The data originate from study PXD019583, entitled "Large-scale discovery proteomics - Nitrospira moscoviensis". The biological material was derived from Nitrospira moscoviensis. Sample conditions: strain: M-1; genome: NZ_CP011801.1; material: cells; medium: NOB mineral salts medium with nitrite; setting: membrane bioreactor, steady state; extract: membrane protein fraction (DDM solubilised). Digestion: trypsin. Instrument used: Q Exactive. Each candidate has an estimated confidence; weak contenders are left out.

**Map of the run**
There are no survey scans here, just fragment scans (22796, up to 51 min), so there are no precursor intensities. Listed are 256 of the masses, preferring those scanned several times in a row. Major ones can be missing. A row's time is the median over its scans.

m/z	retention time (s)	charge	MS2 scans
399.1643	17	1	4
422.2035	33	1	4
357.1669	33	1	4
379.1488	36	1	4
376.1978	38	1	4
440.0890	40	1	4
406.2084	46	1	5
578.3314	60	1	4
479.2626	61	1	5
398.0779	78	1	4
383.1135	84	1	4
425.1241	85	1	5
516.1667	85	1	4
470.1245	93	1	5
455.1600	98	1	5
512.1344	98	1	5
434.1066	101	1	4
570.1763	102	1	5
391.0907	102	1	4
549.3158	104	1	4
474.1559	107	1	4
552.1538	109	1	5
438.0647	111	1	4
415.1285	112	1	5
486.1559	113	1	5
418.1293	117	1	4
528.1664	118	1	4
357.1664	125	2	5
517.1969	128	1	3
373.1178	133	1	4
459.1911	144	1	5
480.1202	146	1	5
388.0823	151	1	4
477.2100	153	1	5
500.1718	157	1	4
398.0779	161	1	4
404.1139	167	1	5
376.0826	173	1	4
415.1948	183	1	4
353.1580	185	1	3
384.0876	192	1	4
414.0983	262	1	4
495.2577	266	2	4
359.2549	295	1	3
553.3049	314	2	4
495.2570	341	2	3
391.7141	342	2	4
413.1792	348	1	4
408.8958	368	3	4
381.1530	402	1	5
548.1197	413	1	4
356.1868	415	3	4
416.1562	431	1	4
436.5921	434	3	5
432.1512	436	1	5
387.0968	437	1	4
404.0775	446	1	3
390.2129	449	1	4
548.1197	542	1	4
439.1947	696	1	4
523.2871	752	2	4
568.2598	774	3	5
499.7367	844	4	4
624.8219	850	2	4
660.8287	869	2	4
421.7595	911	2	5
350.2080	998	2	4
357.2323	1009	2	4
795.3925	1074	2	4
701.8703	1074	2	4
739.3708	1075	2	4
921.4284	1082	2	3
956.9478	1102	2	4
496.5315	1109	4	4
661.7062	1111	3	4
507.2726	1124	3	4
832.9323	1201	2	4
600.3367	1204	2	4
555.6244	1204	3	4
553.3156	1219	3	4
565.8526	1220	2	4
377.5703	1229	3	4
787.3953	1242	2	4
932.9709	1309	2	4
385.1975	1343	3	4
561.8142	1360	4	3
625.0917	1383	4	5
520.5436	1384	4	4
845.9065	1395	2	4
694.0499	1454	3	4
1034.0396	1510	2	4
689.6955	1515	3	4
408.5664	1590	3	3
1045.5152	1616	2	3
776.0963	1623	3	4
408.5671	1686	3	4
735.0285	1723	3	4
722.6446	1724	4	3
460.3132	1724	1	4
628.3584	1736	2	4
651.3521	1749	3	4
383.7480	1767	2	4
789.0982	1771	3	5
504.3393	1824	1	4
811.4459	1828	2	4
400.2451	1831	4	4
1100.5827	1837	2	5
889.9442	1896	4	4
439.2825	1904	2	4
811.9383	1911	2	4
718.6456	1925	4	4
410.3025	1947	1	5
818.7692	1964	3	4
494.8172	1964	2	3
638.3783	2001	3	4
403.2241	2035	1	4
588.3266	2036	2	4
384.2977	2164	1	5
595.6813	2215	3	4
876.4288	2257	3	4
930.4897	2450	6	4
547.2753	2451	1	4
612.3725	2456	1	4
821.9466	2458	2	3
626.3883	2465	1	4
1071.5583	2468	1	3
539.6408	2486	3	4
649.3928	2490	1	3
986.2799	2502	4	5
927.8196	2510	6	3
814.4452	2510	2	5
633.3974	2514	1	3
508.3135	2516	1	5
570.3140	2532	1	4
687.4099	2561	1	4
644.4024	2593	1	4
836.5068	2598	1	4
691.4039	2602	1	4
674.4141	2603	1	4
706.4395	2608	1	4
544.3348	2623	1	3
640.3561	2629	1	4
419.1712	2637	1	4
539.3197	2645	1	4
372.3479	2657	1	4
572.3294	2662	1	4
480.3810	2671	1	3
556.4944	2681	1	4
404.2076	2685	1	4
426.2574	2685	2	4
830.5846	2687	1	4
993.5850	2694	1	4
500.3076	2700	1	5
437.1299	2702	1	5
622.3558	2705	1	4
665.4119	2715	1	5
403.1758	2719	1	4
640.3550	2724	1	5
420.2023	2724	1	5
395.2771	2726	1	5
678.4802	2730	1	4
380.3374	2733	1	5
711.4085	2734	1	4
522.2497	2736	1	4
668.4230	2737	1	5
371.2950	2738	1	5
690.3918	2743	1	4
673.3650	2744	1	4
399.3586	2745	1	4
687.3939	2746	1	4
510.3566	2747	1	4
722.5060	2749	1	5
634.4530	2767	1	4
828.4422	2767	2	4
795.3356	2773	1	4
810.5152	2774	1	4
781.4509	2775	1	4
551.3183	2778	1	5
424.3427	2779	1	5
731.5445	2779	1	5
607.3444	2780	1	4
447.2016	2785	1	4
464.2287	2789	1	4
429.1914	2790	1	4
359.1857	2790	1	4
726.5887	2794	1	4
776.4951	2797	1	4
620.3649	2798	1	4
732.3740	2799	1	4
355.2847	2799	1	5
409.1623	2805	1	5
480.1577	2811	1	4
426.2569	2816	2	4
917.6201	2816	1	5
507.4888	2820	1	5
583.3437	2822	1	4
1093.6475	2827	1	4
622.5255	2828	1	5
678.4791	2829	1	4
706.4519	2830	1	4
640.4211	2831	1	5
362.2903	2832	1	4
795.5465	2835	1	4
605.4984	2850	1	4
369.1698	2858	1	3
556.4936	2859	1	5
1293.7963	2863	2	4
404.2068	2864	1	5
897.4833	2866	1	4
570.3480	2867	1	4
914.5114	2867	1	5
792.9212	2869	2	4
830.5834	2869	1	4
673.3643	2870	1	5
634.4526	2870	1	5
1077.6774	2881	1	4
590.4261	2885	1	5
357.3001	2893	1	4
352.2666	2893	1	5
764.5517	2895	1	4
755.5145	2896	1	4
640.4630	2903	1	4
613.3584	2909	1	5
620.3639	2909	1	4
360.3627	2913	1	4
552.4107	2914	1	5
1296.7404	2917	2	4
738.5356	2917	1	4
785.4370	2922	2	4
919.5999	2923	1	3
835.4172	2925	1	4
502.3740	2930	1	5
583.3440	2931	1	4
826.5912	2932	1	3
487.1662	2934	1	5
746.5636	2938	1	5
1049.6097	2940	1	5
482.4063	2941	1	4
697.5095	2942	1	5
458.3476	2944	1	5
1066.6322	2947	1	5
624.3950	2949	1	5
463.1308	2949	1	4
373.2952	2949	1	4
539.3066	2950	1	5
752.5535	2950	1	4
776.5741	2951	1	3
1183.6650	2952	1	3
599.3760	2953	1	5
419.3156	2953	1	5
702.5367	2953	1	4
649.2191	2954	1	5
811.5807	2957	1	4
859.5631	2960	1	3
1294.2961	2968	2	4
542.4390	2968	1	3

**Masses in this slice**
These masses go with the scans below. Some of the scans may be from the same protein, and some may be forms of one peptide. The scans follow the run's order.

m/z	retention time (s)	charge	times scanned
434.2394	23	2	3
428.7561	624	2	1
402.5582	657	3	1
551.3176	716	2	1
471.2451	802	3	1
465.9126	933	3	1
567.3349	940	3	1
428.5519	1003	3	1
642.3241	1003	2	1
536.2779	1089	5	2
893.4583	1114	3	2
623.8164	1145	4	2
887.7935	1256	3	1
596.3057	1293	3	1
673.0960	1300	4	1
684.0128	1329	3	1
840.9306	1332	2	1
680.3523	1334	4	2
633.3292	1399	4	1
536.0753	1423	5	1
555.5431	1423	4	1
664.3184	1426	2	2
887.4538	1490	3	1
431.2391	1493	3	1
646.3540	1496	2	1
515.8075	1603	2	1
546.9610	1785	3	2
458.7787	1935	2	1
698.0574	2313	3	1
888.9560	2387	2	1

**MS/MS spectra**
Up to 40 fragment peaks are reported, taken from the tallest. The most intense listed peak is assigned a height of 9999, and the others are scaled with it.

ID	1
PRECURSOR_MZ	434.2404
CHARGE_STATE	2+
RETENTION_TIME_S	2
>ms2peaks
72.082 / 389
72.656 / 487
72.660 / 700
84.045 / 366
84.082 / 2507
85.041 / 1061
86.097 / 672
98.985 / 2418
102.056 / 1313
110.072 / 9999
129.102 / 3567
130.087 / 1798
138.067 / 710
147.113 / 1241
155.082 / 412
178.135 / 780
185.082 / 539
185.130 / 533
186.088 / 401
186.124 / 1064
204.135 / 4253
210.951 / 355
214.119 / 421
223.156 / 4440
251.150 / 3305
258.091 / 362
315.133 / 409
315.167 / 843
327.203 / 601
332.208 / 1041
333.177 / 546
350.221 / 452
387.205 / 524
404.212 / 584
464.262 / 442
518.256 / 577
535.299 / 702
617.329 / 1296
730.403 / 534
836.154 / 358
Assigned peaks:
147.113 → y1
204.135 → y2
333.177 → y3
404.212 → y4
518.256 → y5
617.329 → y6
730.403 → y7
251.150 → b2
350.221 → b3
464.262 → b4
535.299 → b5
129.102 → y1-18
130.087 → y1-17
186.124 → y2-18
315.167 → y3-18
332.208 → b3-18
223.156 → a2
186.088 → internal-NA
214.119 → internal-VN
315.133 → internal-NAE
327.203 → internal-LVN
72.082 → immonium V
84.045 → immonium E-18
84.082 → immonium K-17
86.097 → immonium L/I
102.056 → immonium E
110.072 → immonium H
Interpretation: HLVNAEGK
Match confidence: secure

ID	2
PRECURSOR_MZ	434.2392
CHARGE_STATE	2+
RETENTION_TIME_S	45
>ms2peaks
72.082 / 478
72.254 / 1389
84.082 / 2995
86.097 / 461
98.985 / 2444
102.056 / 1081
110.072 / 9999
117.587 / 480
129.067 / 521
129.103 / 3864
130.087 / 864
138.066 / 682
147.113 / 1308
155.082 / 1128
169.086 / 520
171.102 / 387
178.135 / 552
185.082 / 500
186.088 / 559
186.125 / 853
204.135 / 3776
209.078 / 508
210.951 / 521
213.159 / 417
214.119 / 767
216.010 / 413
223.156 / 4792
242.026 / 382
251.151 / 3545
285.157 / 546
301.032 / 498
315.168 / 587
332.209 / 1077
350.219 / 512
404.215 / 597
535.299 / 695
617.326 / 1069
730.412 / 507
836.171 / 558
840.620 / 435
The same precursor as scan 1. The peaks in common include scan 1's b2, b3, b5, y1, y2, y4, y6 and y7.
Assigned peaks:
147.113 → y1
204.135 → y2
404.215 → y4
617.326 → y6
730.412 → y7
251.151 → b2
350.219 → b3
535.299 → b5
129.103 → y1-18
130.087 → y1-17
186.125 → y2-18
315.168 → y3-18
332.209 → b3-18
223.156 → a2
186.088 → internal-NA
213.159 → internal-LV
214.119 → internal-VN
285.157 → internal-VNA
72.082 → immonium V
84.082 → immonium K-17
86.097 → immonium L/I
102.056 → immonium E
110.072 → immonium H
Interpretation: HLVNAEGK
Match confidence: secure

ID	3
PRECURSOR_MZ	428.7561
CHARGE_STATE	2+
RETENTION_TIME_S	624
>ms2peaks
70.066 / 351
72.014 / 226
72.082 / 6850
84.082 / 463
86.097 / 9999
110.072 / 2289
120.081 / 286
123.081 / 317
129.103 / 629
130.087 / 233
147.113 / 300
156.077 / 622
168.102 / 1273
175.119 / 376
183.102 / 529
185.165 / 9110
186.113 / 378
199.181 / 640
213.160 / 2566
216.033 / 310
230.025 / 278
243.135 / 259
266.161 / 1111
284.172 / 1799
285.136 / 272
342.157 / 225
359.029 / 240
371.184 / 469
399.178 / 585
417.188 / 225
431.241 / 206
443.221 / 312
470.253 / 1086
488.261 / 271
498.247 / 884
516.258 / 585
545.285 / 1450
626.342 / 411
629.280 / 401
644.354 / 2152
Assigned peaks:
147.113 → y1
284.172 → y2
431.241 → y3
488.261 → y4
545.285 → y5
644.354 → y6
213.160 → b2
129.103 → y1-18
130.087 → y1-17
266.161 → y2-18
470.253 → y4-18
185.165 → a2
285.136 → internal-FH
342.157 → internal-GFH
399.178 → internal-GGFH
72.082 → immonium V
84.082 → immonium K-17
86.097 → immonium L/I
110.072 → immonium H
120.081 → immonium F
Interpretation: VIVGGFHK
Match confidence: secure

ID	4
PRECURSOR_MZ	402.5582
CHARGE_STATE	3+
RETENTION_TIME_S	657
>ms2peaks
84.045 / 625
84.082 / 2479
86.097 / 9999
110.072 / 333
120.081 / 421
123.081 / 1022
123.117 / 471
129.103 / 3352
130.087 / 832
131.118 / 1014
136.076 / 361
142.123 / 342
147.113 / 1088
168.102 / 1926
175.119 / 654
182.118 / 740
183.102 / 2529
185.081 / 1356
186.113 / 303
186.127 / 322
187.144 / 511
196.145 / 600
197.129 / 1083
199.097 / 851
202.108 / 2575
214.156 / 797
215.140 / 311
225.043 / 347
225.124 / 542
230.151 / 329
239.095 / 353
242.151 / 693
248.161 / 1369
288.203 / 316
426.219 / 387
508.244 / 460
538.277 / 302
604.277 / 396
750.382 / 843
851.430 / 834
Assigned peaks:
147.113 → y1
248.161 → y2
508.244 → y4
750.382 → y7
851.430 → y8
426.219 → y8(2+)
242.151 → b2
129.103 → y1-18
130.087 → y1-17
230.151 → y2-18
538.277 → y10-17(2+)
225.124 → b2-17
214.156 → a2
187.144 → internal-LT-28
197.129 → internal-LT-18
215.140 → internal-LT
84.045 → immonium E-18
84.082 → immonium K-17
86.097 → immonium L/I
Interpretation: IQLTGGKMETK
Match confidence: secure

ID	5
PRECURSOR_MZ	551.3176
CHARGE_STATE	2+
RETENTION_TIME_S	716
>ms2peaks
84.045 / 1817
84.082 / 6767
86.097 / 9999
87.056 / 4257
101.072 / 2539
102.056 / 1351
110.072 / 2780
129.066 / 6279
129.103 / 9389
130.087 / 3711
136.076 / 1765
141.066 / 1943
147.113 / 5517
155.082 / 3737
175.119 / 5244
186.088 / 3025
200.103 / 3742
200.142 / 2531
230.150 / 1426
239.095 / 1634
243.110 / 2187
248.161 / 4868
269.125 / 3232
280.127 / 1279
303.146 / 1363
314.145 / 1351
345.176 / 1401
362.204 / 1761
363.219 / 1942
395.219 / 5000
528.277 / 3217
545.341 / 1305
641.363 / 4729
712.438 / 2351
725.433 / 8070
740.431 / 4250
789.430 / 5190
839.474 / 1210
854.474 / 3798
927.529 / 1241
Assigned peaks:
147.113 → y1
248.161 → y2
362.204 → y3
528.277 → b4
641.363 → b5
740.431 → b6
854.474 → b7
129.103 → y1-18
130.087 → y1-17
230.150 → y2-18
345.176 → y3-17
712.438 → a6
84.045 → immonium E-18
84.082 → immonium K-17
86.097 → immonium L/I
87.056 → immonium N
102.056 → immonium E
Interpretation: RLEELVNTK
Match confidence: secure

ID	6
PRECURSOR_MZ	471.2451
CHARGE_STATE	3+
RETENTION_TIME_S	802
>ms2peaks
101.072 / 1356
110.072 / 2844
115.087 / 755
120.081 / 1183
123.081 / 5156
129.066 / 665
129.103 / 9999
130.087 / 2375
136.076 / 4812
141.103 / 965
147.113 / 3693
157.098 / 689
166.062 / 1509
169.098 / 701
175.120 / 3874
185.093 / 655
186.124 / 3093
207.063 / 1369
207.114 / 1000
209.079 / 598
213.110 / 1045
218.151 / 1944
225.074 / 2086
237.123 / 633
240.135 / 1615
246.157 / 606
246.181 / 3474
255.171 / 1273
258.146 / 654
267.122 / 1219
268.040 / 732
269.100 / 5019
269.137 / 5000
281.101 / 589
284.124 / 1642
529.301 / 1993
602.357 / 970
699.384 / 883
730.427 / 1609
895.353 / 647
Assigned peaks:
147.113 → y1
246.181 → y2
529.301 → y5
129.103 → y1-18
130.087 → y1-17
185.093 → b2-64
284.124 → internal-PAD
136.076 → immonium Y
Interpretation: M[+15.9949]TTYLEKPADVK
Match confidence: probable

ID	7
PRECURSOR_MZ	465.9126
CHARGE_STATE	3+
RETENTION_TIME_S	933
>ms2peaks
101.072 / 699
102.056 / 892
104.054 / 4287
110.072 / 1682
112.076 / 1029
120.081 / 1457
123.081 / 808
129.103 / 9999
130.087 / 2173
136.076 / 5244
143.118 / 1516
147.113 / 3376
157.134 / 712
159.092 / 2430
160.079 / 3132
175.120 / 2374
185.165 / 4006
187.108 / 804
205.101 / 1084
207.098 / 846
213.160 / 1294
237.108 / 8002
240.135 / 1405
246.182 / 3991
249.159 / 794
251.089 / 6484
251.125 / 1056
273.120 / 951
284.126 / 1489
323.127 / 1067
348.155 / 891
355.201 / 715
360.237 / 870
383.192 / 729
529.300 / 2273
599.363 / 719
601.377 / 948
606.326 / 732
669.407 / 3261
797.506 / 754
Compared with scan 6, this peptide measures about 16.00 Da lighter. Recurring here: scan 6's y1, y2 and y5.
Assigned peaks:
147.113 → y1
246.182 → y2
529.300 → y5
129.103 → y1-18
130.087 → y1-17
205.101 → a2
284.126 → internal-PAD
383.192 → internal-PADV
102.056 → immonium E
104.054 → immonium M
136.076 → immonium Y
Interpretation: MTTYLEKPADVK
Match confidence: probable

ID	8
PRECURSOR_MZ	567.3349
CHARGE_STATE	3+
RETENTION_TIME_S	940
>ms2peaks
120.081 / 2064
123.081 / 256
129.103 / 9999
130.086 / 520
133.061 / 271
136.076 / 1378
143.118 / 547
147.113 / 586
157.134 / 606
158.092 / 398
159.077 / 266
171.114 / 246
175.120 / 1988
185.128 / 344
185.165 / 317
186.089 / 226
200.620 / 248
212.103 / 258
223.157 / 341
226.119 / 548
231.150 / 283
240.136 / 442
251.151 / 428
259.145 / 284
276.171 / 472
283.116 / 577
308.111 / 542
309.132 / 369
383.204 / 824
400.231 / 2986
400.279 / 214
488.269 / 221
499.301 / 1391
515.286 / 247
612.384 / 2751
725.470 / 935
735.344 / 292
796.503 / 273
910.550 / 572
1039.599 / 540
Assigned peaks:
175.120 → y1
400.231 → y3
200.620 → y3(2+)
499.301 → y4
612.384 → y5
725.470 → y6
796.503 → y7
910.550 → y8
1039.599 → y9
276.171 → b2
488.269 → b9(2+)
158.092 → y1-17
383.204 → y3-17
259.145 → b2-17
157.134 → internal-AI-28
159.077 → internal-GT
185.128 → internal-AI
186.089 → internal-NA
226.119 → internal-PQ
120.081 → immonium F
Interpretation: FKGTVKENAILVPQR
Match confidence: secure

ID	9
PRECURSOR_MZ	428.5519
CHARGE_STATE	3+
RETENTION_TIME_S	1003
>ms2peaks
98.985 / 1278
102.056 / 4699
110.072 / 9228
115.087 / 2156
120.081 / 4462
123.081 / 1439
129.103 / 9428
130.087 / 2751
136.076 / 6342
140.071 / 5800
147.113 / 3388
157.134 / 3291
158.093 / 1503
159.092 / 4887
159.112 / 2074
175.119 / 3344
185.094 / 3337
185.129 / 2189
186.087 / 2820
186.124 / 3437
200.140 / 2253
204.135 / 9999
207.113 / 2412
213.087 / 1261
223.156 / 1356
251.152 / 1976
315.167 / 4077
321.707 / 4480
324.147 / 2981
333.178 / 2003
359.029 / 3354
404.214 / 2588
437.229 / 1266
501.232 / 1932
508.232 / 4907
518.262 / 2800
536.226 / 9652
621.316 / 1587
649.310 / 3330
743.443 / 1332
Relative to scan 1, the neutral mass is about 416.17 Da heavier. Shared peaks include scan 1's y1, y2, y3, y4 and y5.
Assigned peaks:
147.113 → y1
204.135 → y2
333.178 → y3
404.214 → y4
518.262 → y5
129.103 → y1-18
130.087 → y1-17
186.124 → y2-18
315.167 → y3-18
501.232 → y5-17
213.087 → b2-18
536.226 → b4-18
649.310 → b5-18
102.056 → a1
158.093 → internal-NA-28
186.087 → internal-NA
223.156 → internal-HL-28
251.152 → internal-HL
324.147 → internal-WH
437.229 → internal-WHL
110.072 → immonium H
159.092 → immonium W
Interpretation: ETWHLVNAEGK
Match confidence: secure

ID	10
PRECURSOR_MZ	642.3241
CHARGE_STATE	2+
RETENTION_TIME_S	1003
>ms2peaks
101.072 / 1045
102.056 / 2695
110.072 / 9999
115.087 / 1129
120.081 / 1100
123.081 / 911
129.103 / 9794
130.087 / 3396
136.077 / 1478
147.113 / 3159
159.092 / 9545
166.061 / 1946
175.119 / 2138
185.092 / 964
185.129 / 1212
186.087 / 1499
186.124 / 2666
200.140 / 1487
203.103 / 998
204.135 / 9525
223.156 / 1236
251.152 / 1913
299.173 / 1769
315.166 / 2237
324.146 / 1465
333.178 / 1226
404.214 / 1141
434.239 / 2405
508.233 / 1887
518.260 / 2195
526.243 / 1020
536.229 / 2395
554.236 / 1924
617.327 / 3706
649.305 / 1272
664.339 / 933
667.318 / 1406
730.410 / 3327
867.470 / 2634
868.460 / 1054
The same neutral mass as scan 9, at another charge and at about the same time. The peaks in common include scan 9's y1, y2, y3, y4 and y5.
Assigned peaks:
147.113 → y1
204.135 → y2
333.178 → y3
404.214 → y4
518.260 → y5
617.327 → y6
730.410 → y7
867.470 → y8
434.239 → y8(2+)
554.236 → b4
667.318 → b5
129.103 → y1-18
130.087 → y1-17
186.124 → y2-18
315.166 → y3-18
536.229 → b4-18
649.305 → b5-18
102.056 → a1
203.103 → a2
526.243 → a4
186.087 → internal-NA
223.156 → internal-HL-28
251.152 → internal-HL
324.146 → internal-WH
110.072 → immonium H
159.092 → immonium W
Interpretation: ETWHLVNAEGK
Match confidence: secure

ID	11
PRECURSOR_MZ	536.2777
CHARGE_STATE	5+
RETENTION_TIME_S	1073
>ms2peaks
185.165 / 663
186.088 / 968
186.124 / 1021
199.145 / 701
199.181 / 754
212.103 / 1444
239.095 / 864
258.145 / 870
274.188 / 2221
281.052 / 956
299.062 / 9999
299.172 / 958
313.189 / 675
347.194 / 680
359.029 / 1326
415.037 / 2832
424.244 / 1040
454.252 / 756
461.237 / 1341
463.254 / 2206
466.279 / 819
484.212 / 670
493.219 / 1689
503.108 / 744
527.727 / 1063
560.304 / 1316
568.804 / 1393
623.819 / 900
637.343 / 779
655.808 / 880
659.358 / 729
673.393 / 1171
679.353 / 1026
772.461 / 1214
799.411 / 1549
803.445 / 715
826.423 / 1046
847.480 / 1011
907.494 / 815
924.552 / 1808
Assigned peaks:
347.194 → y3
461.237 → y4
560.304 → y5
673.393 → y6
772.461 → y7
186.124 → b2
463.254 → b8(2+)
568.804 → b10(2+)
258.145 → y2-18
907.494 → b8-18
454.252 → b8-18(2+)
Interpretation: GKHRPTFTPNVDM[+15.9949]GDHVVIVNAEK
Match confidence: probable

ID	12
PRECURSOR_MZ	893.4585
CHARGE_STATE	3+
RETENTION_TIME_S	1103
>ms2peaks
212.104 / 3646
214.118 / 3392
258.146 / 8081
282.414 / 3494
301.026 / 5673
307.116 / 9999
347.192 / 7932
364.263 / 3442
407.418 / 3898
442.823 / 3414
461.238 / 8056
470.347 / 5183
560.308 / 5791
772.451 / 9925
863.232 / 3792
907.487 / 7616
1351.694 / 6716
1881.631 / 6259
Assigned peaks:
347.192 → y3
461.238 → y4
560.308 → y5
772.451 → y7
258.146 → y2-18
907.487 → b8-18
212.104 → internal-PN
214.118 → internal-NV
Interpretation: GKHRPTFTPNVDM[+15.9949]GDHVVIVNAEK with an M+1 precursor
Match confidence: uncertain

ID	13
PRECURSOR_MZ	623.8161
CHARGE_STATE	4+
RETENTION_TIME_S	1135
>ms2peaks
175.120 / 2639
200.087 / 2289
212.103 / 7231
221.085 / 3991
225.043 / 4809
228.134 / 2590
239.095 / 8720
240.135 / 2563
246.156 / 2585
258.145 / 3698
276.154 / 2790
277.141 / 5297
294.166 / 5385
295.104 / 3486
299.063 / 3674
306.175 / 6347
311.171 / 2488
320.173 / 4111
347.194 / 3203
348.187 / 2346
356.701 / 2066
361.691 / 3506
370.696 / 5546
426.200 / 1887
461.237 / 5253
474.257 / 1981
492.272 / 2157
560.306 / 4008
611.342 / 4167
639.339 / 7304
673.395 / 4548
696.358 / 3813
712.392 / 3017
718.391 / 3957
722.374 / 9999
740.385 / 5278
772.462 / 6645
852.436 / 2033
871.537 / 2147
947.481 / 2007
Relative to scan 11, this peptide measures about 185.12 Da lighter. The peaks in common include scan 11's y3, y4, y5, y6 and y7. Shifted by that mass, divided by the ion's charge: that scan's b8(2+) to 370.696 (b6(2+) here).
Assigned peaks:
276.154 → y2
347.194 → y3
461.237 → y4
560.306 → y5
673.395 → y6
772.462 → y7
871.537 → y8
294.166 → b2
492.272 → b4
639.339 → b5
320.173 → b5(2+)
740.385 → b6
370.696 → b6(2+)
258.145 → y2-18
277.141 → b2-17
474.257 → b4-18
311.171 → b5-18(2+)
722.374 → b6-18
361.691 → b6-18(2+)
611.342 → a5
712.392 → a6
212.103 → internal-PN
426.200 → internal-PNVD
Interpretation: HRPTFTPNVDM[+15.9949]GDHVVIVNAEK
Match confidence: secure

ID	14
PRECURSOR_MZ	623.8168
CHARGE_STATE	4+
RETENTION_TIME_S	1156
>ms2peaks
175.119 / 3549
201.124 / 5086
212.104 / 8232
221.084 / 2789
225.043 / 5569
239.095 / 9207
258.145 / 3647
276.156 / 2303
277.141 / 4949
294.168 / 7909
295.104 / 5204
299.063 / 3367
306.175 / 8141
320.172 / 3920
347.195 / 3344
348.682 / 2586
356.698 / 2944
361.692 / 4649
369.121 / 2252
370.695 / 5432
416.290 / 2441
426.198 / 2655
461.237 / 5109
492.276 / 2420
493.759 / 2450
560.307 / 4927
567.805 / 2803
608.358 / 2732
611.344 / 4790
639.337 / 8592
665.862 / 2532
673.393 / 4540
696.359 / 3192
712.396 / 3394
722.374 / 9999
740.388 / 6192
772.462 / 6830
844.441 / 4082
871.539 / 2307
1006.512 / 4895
The same precursor as scan 13 and at about the same time. The peaks in common include scan 13's b6(2+), y2, y3, y4, y5, y6, y7 and y8.
Assigned peaks:
276.156 → y2
347.195 → y3
461.237 → y4
560.307 → y5
673.393 → y6
772.462 → y7
871.539 → y8
294.168 → b2
492.276 → b4
639.337 → b5
320.172 → b5(2+)
740.388 → b6
370.695 → b6(2+)
258.145 → y2-18
277.141 → b2-17
722.374 → b6-18
361.692 → b6-18(2+)
611.344 → a5
712.396 → a6
212.104 → internal-PN
426.198 → internal-PNVD
Interpretation: HRPTFTPNVDM[+15.9949]GDHVVIVNAEK
Match confidence: secure

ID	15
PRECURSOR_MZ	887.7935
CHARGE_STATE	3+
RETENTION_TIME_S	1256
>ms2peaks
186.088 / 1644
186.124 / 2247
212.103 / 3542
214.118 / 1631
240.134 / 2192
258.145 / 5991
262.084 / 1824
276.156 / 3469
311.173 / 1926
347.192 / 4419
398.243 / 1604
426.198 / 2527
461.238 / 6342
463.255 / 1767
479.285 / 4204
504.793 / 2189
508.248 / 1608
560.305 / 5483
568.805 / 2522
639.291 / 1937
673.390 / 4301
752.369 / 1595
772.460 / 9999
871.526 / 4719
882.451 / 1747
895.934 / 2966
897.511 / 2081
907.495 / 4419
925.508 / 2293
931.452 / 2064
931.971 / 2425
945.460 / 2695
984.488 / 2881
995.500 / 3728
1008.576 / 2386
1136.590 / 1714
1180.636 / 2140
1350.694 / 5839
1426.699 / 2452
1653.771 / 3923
Relative to scan 11, this peptide measures about 15.99 Da lighter. The peaks in common include scan 11's b2, b8(2+), b10(2+), y3, y4, y5, y6 and y7.
Assigned peaks:
276.156 → y2
347.192 → y3
461.238 → y4
560.305 → y5
673.390 → y6
772.460 → y7
871.526 → y8
1008.576 → y9
504.793 → y9(2+)
1180.636 → y11
1426.699 → y13
186.124 → b2
479.285 → b4
925.508 → b8
463.255 → b8(2+)
1136.590 → b10
568.805 → b10(2+)
1350.694 → b12
1653.771 → b15
895.934 → b16(2+)
945.460 → b17(2+)
258.145 → y2-18
984.488 → y18-17(2+)
907.495 → b8-18
897.511 → a8
186.088 → internal-NA
212.103 → internal-PN
214.118 → internal-NV
311.173 → internal-PNV
398.243 → internal-IVNA
426.198 → internal-PNVD
Interpretation: GKHRPTFTPNVDMGDHVVIVNAEK
Match confidence: secure

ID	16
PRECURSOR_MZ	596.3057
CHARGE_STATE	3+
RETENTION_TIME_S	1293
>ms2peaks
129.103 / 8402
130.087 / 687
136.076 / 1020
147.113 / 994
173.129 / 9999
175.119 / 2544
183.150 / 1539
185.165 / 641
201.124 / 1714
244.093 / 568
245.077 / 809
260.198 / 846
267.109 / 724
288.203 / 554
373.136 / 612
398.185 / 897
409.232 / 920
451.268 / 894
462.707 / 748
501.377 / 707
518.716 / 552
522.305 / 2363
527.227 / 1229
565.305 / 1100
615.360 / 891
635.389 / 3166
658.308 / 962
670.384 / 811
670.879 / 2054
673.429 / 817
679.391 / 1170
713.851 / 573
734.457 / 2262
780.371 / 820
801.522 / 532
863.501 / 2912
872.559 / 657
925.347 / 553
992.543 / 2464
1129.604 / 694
Assigned peaks:
175.119 → y1
288.203 → y2
451.268 → y3
522.305 → y4
635.389 → y5
734.457 → y6
863.501 → y7
992.543 → y8
1129.604 → y9
565.305 → y9(2+)
780.371 → y13(2+)
658.308 → b6
398.185 → b7(2+)
462.707 → b8(2+)
527.227 → b9(2+)
713.851 → y12-18(2+)
518.716 → b9-17(2+)
245.077 → internal-DE
267.109 → internal-EH
136.076 → immonium Y
Interpretation: KVDEGEHEEVLAYLR
Match confidence: secure

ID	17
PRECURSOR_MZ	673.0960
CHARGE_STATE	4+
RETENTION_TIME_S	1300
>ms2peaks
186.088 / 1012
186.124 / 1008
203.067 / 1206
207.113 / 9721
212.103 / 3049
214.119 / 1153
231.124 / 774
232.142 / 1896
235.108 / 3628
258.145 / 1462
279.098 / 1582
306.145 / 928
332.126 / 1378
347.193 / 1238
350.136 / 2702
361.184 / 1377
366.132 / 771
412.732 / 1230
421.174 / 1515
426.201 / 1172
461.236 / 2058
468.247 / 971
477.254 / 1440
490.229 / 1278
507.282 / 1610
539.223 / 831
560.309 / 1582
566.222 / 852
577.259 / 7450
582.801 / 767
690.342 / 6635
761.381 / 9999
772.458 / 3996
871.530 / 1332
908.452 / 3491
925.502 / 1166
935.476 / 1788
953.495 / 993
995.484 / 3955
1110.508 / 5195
Assigned peaks:
347.193 → y3
461.236 → y4
231.124 → y4(2+)
560.309 → y5
772.458 → y7
871.530 → y8
214.119 → b2
507.282 → b4
953.495 → b8
477.254 → b8(2+)
582.801 → b10(2+)
258.145 → y2-18
935.476 → b8-18
468.247 → b8-18(2+)
186.124 → a2
925.502 → a8
426.201 → internal-PNVD
Interpretation: [+27.9949]-GKHRPTFTPNVDMGDHVVIVNAEK
Match confidence: outside chance

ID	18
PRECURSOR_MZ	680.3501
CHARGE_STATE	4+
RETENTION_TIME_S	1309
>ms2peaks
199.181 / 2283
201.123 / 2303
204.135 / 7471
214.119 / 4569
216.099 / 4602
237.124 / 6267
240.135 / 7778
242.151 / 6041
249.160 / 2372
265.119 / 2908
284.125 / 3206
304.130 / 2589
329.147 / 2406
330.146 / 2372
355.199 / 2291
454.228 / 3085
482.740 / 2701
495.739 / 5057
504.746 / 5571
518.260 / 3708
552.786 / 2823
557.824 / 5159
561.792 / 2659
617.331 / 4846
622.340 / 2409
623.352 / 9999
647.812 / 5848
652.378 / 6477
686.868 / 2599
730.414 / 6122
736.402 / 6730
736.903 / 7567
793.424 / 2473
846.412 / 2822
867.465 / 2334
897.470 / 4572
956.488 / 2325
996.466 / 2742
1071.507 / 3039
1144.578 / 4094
Relative to scan 10, the neutral mass is about 1434.74 Da heavier. Shared peaks include that scan's y2, y5, y6, y7 and y8.
Assigned peaks:
204.135 → y2
518.260 → y5
617.331 → y6
730.414 → y7
867.465 → y8
897.470 → y16(2+)
Interpretation: [+42.0106]-M[+15.9949]TTYLEKPADVKETWHLVNAEGK
Match confidence: favoured
Next best: M[+15.9949]TTYLEK[+42.0106]PADVKETWHLVNAEGK (outside chance)

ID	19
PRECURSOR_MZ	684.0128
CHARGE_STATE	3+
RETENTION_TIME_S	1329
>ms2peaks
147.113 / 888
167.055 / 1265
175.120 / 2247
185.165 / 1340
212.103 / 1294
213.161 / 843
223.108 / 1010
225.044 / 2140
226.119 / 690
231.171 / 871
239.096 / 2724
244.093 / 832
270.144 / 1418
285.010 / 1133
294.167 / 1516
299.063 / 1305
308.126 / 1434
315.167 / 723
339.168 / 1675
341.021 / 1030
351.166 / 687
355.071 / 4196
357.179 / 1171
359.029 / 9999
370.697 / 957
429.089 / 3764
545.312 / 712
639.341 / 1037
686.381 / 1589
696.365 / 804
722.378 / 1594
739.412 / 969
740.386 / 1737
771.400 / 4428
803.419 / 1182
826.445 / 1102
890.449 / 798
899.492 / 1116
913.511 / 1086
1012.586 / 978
Against scan 13, this peptide measures about 442.22 Da lighter. Recurring here: that scan's b2, b5, b6 and b6(2+). Moved by the same mass: scan 13's y6 to 231.171 (y2 here).
Assigned peaks:
231.171 → y2
294.167 → b2
639.341 → b5
740.386 → b6
370.697 → b6(2+)
213.161 → y2-18
722.378 → b6-18
Interpretation: HRPTFTPNVDM[+15.9949]GDHVVIV
Match confidence: uncertain

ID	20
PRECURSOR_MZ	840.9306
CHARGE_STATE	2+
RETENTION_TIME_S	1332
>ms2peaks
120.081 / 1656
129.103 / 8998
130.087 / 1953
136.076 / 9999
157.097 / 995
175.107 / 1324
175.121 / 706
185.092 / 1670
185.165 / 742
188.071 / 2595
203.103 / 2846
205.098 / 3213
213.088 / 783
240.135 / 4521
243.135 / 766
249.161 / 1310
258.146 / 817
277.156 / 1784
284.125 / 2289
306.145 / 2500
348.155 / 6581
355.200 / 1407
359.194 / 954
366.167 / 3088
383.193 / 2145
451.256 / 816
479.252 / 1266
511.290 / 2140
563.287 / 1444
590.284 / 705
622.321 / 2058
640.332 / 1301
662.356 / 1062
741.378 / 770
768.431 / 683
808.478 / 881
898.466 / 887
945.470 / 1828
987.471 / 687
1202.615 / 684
Assigned peaks:
205.098 → y1
306.145 → y2
563.287 → y4
662.356 → y5
945.470 → y8
1202.615 → y10
203.103 → b2
366.167 → b3
479.252 → b4
185.092 → b2-18
348.155 → b3-18
590.284 → b5-18
175.107 → a2
451.256 → a4
240.135 → internal-EK-18
243.135 → internal-LE
249.161 → internal-YL-28
258.146 → internal-EK
277.156 → internal-YL
284.125 → internal-PAD
355.200 → internal-EKP
359.194 → internal-KET
383.193 → internal-PADV
511.290 → internal-PADVK
640.332 → internal-PADVKE
136.076 → immonium Y
Interpretation: TTYLEKPADVKETW
Match confidence: secure

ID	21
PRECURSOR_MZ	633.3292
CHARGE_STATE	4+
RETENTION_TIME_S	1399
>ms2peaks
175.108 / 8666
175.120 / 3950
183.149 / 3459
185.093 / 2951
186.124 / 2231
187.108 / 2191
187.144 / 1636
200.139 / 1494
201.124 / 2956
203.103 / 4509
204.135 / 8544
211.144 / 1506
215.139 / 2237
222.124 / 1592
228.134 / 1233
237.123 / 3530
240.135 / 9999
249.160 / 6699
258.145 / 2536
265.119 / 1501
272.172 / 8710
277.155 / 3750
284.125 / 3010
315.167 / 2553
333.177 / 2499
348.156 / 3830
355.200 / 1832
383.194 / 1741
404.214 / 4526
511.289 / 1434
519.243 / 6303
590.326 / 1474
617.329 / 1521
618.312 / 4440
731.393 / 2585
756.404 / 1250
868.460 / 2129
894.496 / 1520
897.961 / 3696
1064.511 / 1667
Against scan 9, this peptide measures about 1246.65 Da heavier. The peaks in common include scan 9's y2, y3 and y4.
Assigned peaks:
204.135 → y2
333.177 → y3
404.214 → y4
519.243 → y5
618.312 → y6
731.393 → y7
868.460 → y8
756.404 → y13(2+)
897.961 → y16(2+)
203.103 → b2
186.124 → y2-18
187.108 → y2-17
315.167 → y3-18
185.093 → b2-18
348.156 → b3-18
175.108 → a2
237.123 → internal-TY-28
240.135 → internal-EK-18
249.160 → internal-YL-28
258.145 → internal-EK
265.119 → internal-TY
277.155 → internal-YL
284.125 → internal-PAD
355.200 → internal-EKP
383.194 → internal-PADV
511.289 → internal-PADVK
Interpretation: TTYLEKPADVKETWHLVN[+0.9840]AEGK
Match confidence: probable

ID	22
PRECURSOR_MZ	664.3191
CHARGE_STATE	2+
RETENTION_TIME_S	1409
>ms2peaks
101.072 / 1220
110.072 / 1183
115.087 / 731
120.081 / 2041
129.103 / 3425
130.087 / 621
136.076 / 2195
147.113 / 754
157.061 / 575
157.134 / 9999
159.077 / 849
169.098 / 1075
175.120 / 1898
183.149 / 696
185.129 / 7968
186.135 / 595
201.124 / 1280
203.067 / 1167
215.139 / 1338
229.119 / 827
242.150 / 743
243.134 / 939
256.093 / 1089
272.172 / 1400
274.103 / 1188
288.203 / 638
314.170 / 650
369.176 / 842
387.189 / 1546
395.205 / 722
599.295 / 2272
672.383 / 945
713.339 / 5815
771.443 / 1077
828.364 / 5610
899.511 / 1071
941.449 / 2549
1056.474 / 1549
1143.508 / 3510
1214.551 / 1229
Assigned peaks:
395.205 → y3
599.295 → y5
713.339 → y6
828.364 → y7
941.449 → y8
1056.474 → y9
1143.508 → y10
1214.551 → y11
185.129 → b2
387.189 → b4
369.176 → b4-18
157.134 → a2
159.077 → internal-AS
201.124 → internal-DI-28
203.067 → internal-SD
229.119 → internal-DI
256.093 → internal-ASD-18
274.103 → internal-ASD
120.081 → immonium F
136.076 → immonium Y
186.135 → b2 M+1
Interpretation: LASDIDNGFRGY
Match confidence: secure

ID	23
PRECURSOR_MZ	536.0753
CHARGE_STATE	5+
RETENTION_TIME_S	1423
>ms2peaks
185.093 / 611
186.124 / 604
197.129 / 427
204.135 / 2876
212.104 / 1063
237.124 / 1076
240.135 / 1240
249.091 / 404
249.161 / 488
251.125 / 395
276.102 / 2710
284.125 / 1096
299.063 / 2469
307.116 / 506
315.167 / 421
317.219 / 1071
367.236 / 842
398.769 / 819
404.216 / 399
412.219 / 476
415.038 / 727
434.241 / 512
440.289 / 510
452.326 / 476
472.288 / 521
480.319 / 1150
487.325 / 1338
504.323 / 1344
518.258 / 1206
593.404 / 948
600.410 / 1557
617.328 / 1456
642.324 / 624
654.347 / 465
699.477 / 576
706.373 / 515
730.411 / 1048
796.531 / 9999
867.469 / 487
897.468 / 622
Relative to scan 9, the neutral mass is about 1392.71 Da heavier. The peaks in common include scan 9's y2, y4 and y5.
Assigned peaks:
204.135 → y2
404.216 → y4
518.258 → y5
617.328 → y6
730.411 → y7
867.469 → y8
434.241 → y8(2+)
642.324 → y11(2+)
706.373 → y12(2+)
897.468 → y16(2+)
249.091 → b2
186.124 → y2-18
315.167 → y3-18
185.093 → b2-64
284.125 → internal-PAD
412.219 → internal-KPAD
Interpretation: M[+15.9949]TTYLEKPADVKETWHLVNAEGK
Match confidence: probable
Probable second peptide in the scan: AGM[+15.9949]PVLGILGK, 2+, precursor 536.32. Ions: b3 276.102, y3 317.219, y5 487.325, y6 600.410, y7 699.477, y8 796.531

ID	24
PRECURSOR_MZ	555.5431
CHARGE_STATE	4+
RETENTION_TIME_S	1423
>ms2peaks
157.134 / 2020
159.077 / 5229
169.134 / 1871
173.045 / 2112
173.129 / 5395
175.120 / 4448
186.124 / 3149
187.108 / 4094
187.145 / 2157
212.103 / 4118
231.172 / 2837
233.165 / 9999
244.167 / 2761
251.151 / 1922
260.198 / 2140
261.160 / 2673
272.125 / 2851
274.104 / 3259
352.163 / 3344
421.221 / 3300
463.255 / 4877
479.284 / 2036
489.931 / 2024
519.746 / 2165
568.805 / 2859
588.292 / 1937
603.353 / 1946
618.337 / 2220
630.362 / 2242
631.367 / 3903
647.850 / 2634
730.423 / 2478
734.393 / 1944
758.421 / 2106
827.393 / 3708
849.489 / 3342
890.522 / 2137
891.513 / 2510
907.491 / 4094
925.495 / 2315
Relative to scan 15, this peptide measures about 442.22 Da lighter. The peaks in common include that scan's b2, b4, b8, b8(2+) and b10(2+). Moved by the same mass: that scan's y6 to 231.172 (y2 here).
Assigned peaks:
231.172 → y2
186.124 → b2
479.284 → b4
925.495 → b8
463.255 → b8(2+)
568.805 → b10(2+)
618.337 → b11(2+)
827.393 → b15(2+)
907.491 → b8-18
352.163 → internal-DHV
Interpretation: GKHRPTFTPNVDMGDHVVIV
Match confidence: probable

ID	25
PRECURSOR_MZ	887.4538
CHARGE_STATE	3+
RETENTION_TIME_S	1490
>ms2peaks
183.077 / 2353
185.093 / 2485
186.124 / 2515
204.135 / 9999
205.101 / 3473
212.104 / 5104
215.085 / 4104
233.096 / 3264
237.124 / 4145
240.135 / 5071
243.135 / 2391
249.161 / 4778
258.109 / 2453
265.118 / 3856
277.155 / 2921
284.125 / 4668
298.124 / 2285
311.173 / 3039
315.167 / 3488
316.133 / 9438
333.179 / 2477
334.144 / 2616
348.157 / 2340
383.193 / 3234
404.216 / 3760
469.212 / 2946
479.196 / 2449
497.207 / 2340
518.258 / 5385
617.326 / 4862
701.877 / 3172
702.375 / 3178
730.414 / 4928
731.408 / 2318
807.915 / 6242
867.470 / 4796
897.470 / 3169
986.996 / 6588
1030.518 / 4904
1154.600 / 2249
Relative to scan 23, this peptide measures about 16.00 Da lighter. The peaks in common include that scan's y2, y4, y5, y6, y7, y8 and y16(2+). Moved by the same mass: that scan's b2 to 233.096.
Assigned peaks:
204.135 → y2
333.179 → y3
404.216 → y4
518.258 → y5
617.326 → y6
730.414 → y7
867.470 → y8
1154.600 → y10
897.470 → y16(2+)
233.096 → b2
334.144 → b3
497.207 → b4
186.124 → y2-18
315.167 → y3-18
215.085 → b2-18
316.133 → b3-18
479.196 → b4-18
205.101 → a2
469.212 → a4
237.124 → internal-TY-28
243.135 → internal-LE
249.161 → internal-YL-28
258.109 → internal-AEG
265.118 → internal-TY
277.155 → internal-YL
284.125 → internal-PAD
383.193 → internal-PADV
Interpretation: MTTYLEKPADVKETWHLVNAEGK
Match confidence: secure

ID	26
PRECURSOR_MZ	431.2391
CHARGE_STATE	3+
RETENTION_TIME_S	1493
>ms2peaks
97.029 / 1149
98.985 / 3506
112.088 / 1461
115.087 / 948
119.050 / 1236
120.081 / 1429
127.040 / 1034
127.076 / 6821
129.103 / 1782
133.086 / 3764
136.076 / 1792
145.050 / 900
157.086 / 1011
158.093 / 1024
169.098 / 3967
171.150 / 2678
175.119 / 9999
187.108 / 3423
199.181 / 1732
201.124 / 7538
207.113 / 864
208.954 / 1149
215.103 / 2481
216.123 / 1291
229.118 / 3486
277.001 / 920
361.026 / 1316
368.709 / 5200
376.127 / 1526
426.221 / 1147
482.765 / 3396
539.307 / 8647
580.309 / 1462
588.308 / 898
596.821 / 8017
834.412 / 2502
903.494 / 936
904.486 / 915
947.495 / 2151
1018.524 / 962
Assigned peaks:
175.119 → y1
580.309 → y4
368.709 → y5(2+)
426.221 → y6(2+)
482.765 → y7(2+)
539.307 → y8(2+)
596.821 → y9(2+)
215.103 → b2
158.093 → y1-17
834.412 → y6-17
947.495 → y7-17
588.308 → y9-17(2+)
187.108 → a2
201.124 → internal-DI-28
229.118 → internal-DI
112.088 → immonium R-17
136.076 → immonium Y
Interpretation: VDILDRYIER
Match confidence: secure

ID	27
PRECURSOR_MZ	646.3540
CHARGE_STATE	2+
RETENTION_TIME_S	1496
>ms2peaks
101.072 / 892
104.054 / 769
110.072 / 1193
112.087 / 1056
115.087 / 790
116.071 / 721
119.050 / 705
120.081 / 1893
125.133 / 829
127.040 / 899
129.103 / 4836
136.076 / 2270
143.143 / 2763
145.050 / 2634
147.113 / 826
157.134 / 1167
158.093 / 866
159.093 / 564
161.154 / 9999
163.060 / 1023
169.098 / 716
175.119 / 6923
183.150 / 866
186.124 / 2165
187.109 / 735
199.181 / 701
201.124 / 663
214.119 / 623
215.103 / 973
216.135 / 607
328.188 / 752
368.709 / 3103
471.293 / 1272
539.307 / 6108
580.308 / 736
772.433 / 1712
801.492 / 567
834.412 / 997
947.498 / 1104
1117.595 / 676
Same neutral mass as scan 26, at another charge and at about the same time. The peaks in common include that scan's b2, y1, y4, y5(2+) and y8(2+).
Assigned peaks:
175.119 → y1
580.308 → y4
368.709 → y5(2+)
539.307 → y8(2+)
215.103 → b2
328.188 → b3
1117.595 → b9
158.093 → y1-17
834.412 → y6-17
947.498 → y7-17
187.109 → a2
112.087 → immonium R-17
136.076 → immonium Y
Interpretation: VDILDRYIER
Match confidence: secure

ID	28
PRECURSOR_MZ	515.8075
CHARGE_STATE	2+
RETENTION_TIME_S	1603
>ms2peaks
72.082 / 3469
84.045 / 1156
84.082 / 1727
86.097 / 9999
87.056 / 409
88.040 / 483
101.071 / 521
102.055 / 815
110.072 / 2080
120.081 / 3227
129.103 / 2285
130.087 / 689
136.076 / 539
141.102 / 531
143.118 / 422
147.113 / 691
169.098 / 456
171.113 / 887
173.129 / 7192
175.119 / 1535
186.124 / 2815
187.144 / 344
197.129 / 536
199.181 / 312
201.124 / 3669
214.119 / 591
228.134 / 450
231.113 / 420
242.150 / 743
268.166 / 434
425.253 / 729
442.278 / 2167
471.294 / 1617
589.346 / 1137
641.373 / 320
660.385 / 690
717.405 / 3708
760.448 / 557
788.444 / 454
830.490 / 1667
Assigned peaks:
175.119 → y1
442.278 → y4
589.346 → y5
660.385 → y6
717.405 → y7
830.490 → y8
201.124 → b2
425.253 → y4-17
173.129 → a2
143.118 → internal-LG-28
171.113 → internal-LG
197.129 → internal-PV
242.150 → internal-LGA
268.166 → internal-PVA
72.082 → immonium V
86.097 → immonium L/I
120.081 → immonium F
Interpretation: SLLGAFPVAR
Match confidence: secure

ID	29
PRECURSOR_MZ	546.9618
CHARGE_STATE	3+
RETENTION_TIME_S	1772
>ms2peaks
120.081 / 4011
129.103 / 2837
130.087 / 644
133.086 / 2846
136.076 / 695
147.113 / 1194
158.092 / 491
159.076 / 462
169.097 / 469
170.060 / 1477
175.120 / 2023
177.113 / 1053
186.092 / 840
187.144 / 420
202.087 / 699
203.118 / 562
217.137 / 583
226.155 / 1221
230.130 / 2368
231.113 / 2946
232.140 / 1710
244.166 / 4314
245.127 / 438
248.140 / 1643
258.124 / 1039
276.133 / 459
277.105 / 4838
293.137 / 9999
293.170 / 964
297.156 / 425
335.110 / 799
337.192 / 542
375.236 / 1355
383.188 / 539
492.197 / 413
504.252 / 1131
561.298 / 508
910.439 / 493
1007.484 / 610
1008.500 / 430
Assigned peaks:
147.113 → y1
244.166 → y2
276.133 → b2
129.103 → y1-18
130.087 → y1-17
226.155 → y2-18
258.124 → b2-18
248.140 → a2
297.156 → internal-PAQ
120.081 → immonium F
Interpretation: QFPPAQFSHLEIPK
Match confidence: uncertain

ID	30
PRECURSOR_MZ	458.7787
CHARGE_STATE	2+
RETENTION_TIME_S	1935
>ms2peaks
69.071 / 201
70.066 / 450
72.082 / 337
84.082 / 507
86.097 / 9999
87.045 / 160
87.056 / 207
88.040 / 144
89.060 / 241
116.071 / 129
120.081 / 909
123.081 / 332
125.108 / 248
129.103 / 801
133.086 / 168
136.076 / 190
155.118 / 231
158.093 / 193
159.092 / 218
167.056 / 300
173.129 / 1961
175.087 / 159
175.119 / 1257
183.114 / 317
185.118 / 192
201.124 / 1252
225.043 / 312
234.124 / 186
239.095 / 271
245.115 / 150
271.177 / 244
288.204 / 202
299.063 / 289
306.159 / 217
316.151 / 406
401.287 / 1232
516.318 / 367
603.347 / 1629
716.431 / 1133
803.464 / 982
Assigned peaks:
175.119 → y1
288.204 → y2
401.287 → y3
516.318 → y4
603.347 → y5
716.431 → y6
803.464 → y7
201.124 → b2
158.093 → y1-17
271.177 → y2-17
183.114 → b2-18
173.129 → a2
316.151 → internal-ISD
86.097 → immonium L/I
88.040 → immonium D
Interpretation: LSISDLLR
Match confidence: secure

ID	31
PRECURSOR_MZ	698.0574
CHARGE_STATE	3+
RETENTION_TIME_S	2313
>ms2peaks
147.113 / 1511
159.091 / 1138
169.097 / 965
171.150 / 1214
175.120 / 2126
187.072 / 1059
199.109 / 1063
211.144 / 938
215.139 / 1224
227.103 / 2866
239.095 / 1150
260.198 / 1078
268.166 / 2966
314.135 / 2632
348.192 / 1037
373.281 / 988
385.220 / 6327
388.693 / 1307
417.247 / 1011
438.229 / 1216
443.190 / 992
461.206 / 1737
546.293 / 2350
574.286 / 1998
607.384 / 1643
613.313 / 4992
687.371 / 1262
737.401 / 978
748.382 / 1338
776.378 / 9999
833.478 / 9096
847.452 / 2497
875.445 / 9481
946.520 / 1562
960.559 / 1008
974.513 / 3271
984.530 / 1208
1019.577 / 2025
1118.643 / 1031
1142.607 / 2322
Assigned peaks:
147.113 → y1
260.198 → y2
373.281 → y3
607.384 → y5
833.478 → y7
417.247 → y7(2+)
1019.577 → y9
1118.643 → y10
385.220 → b3
613.313 → b5
776.378 → b6
388.693 → b6(2+)
875.445 → b7
438.229 → b7(2+)
974.513 → b8
1142.607 → b10-18
748.382 → a6
847.452 → a7
946.520 → a8
199.109 → internal-PE-28
227.103 → internal-PE
314.135 → internal-PES
348.192 → internal-SFL
461.206 → internal-PESF
574.286 → internal-PESFL
687.371 → internal-PESFLL
Interpretation: RIDPMYVVVSVPESFLLK
Match confidence: secure

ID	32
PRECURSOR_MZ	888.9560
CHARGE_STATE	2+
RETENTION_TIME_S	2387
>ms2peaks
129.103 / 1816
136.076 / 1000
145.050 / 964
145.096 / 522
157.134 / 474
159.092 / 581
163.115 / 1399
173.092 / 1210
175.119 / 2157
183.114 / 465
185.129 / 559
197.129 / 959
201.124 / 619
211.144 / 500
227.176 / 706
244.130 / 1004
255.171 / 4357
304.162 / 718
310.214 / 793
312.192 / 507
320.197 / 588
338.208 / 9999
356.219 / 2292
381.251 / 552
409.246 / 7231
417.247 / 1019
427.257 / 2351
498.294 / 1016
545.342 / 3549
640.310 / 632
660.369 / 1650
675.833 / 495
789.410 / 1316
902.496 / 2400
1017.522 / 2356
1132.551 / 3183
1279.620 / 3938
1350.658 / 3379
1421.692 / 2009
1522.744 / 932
Assigned peaks:
175.119 → y1
304.162 → y2
417.247 → y3
545.342 → y4
660.369 → y5
789.410 → y6
902.496 → y7
1017.522 → y8
1132.551 → y9
1279.620 → y10
640.310 → y10(2+)
1350.658 → y11
675.833 → y11(2+)
1421.692 → y12
1522.744 → y13
255.171 → b2
356.219 → b3
427.257 → b4
498.294 → b5
338.208 → b3-18
409.246 → b4-18
227.176 → a2
145.096 → internal-TA-28
173.092 → internal-TA
244.130 → internal-DK
Interpretation: [+27.9949]-ILTAAFDDLEDKIER
Match confidence: probable

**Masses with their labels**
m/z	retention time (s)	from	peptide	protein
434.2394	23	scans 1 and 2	HLVNAEGK	rplM
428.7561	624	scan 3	VIVGGFHK	RND efflux system, membrane fusion protein (A0A0K2G6A9)
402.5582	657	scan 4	IQLTGGKMETK	rplM
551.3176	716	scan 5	RLEELVNTK	CHASE3 domain-containing protein (A0A0K2GJ01)
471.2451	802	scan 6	M[+15.9949]TTYLEKPADVK	rplM
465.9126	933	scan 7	MTTYLEKPADVK	rplM
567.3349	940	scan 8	FKGTVKENAILVPQR	RND efflux system, membrane fusion protein (A0A0K2G6A9)
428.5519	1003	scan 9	ETWHLVNAEGK	rplM
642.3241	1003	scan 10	ETWHLVNAEGK	rplM
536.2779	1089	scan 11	GKHRPTFTPNVDM[+15.9949]GDHVVIVNAEK	rplM
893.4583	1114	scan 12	GKHRPTFTPNVDM[+15.9949]GDHVVIVNAEK with an M+1 precursor (uncertain)	rplM, if the peptide is right
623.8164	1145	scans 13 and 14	HRPTFTPNVDM[+15.9949]GDHVVIVNAEK	rplM
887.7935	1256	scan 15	GKHRPTFTPNVDMGDHVVIVNAEK	rplM
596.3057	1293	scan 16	KVDEGEHEEVLAYLR	CHASE3 domain-containing protein (A0A0K2GJ01)
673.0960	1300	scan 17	[+27.9949]-GKHRPTFTPNVDMGDHVVIVNAEK (only a guess)	rplM, if the peptide is right
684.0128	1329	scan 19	HRPTFTPNVDM[+15.9949]GDHVVIV (uncertain)	rplM, if the peptide is right
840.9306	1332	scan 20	TTYLEKPADVKETW	rplM
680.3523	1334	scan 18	[+42.0106]-M[+15.9949]TTYLEKPADVKETWHLVNAEGK (site uncertain)	rplM
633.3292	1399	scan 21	TTYLEKPADVKETWHLVN[+0.9840]AEGK	rplM
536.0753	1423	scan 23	M[+15.9949]TTYLEKPADVKETWHLVNAEGK	rplM
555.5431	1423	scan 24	GKHRPTFTPNVDMGDHVVIV	rplM
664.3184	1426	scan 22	LASDIDNGFRGY	CHASE3 domain-containing protein (A0A0K2GJ01)
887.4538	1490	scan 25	MTTYLEKPADVKETWHLVNAEGK	rplM
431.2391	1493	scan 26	VDILDRYIER	CBS domain-containing protein (A0A0K2G9R5)
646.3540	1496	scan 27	VDILDRYIER	CBS domain-containing protein (A0A0K2G9R5)
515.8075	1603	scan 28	SLLGAFPVAR	CHASE3 domain-containing protein (A0A0K2GJ01)
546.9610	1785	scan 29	QFPPAQFSHLEIPK (uncertain)	CHASE3 domain-containing protein (A0A0K2GJ01), if the peptide is right
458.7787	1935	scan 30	LSISDLLR	CBS domain-containing protein (A0A0K2G9R5)
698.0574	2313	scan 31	RIDPMYVVVSVPESFLLK	RND efflux system, membrane fusion protein (A0A0K2G6A9)
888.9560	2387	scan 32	[+27.9949]-ILTAAFDDLEDKIER	CHASE3 domain-containing protein (A0A0K2GJ01)

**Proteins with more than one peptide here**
- Scans 1, 2, 4, 6, 7, 9, 10, 11, 13, 14, 15, 18, 20, 21, 23, 24 and 25: 10 peptides of Large ribosomal subunit protein uL13 (rplM, A0A0K2GC42). These scans cover residues 1-23 and 38-72 of its 142 residues. Scans 12, 17 and 19 may belong here too.
- Scans 3, 8 and 31: 3 peptides of RND efflux system, membrane fusion protein (NITMOv2_0024, A0A0K2G6A9). These scans cover residues 212-229, 302-316 and 363-370 of its 415 residues.
- Scans 5, 16, 22, 28 and 32: 5 peptides of CHASE3 domain-containing protein (NITMOv2_4532, A0A0K2GJ01). These scans cover residues 59-70, 116-124, 130-144, 154-168 and 200-209 of its 213 residues. Scan 29 may belong here too.
- Scans 26, 27 and 30: 2 peptides of CBS domain-containing protein (NITMOv2_1283, A0A0K2G9R5). These scans cover residues 40-49 and 270-277 of its 283 residues.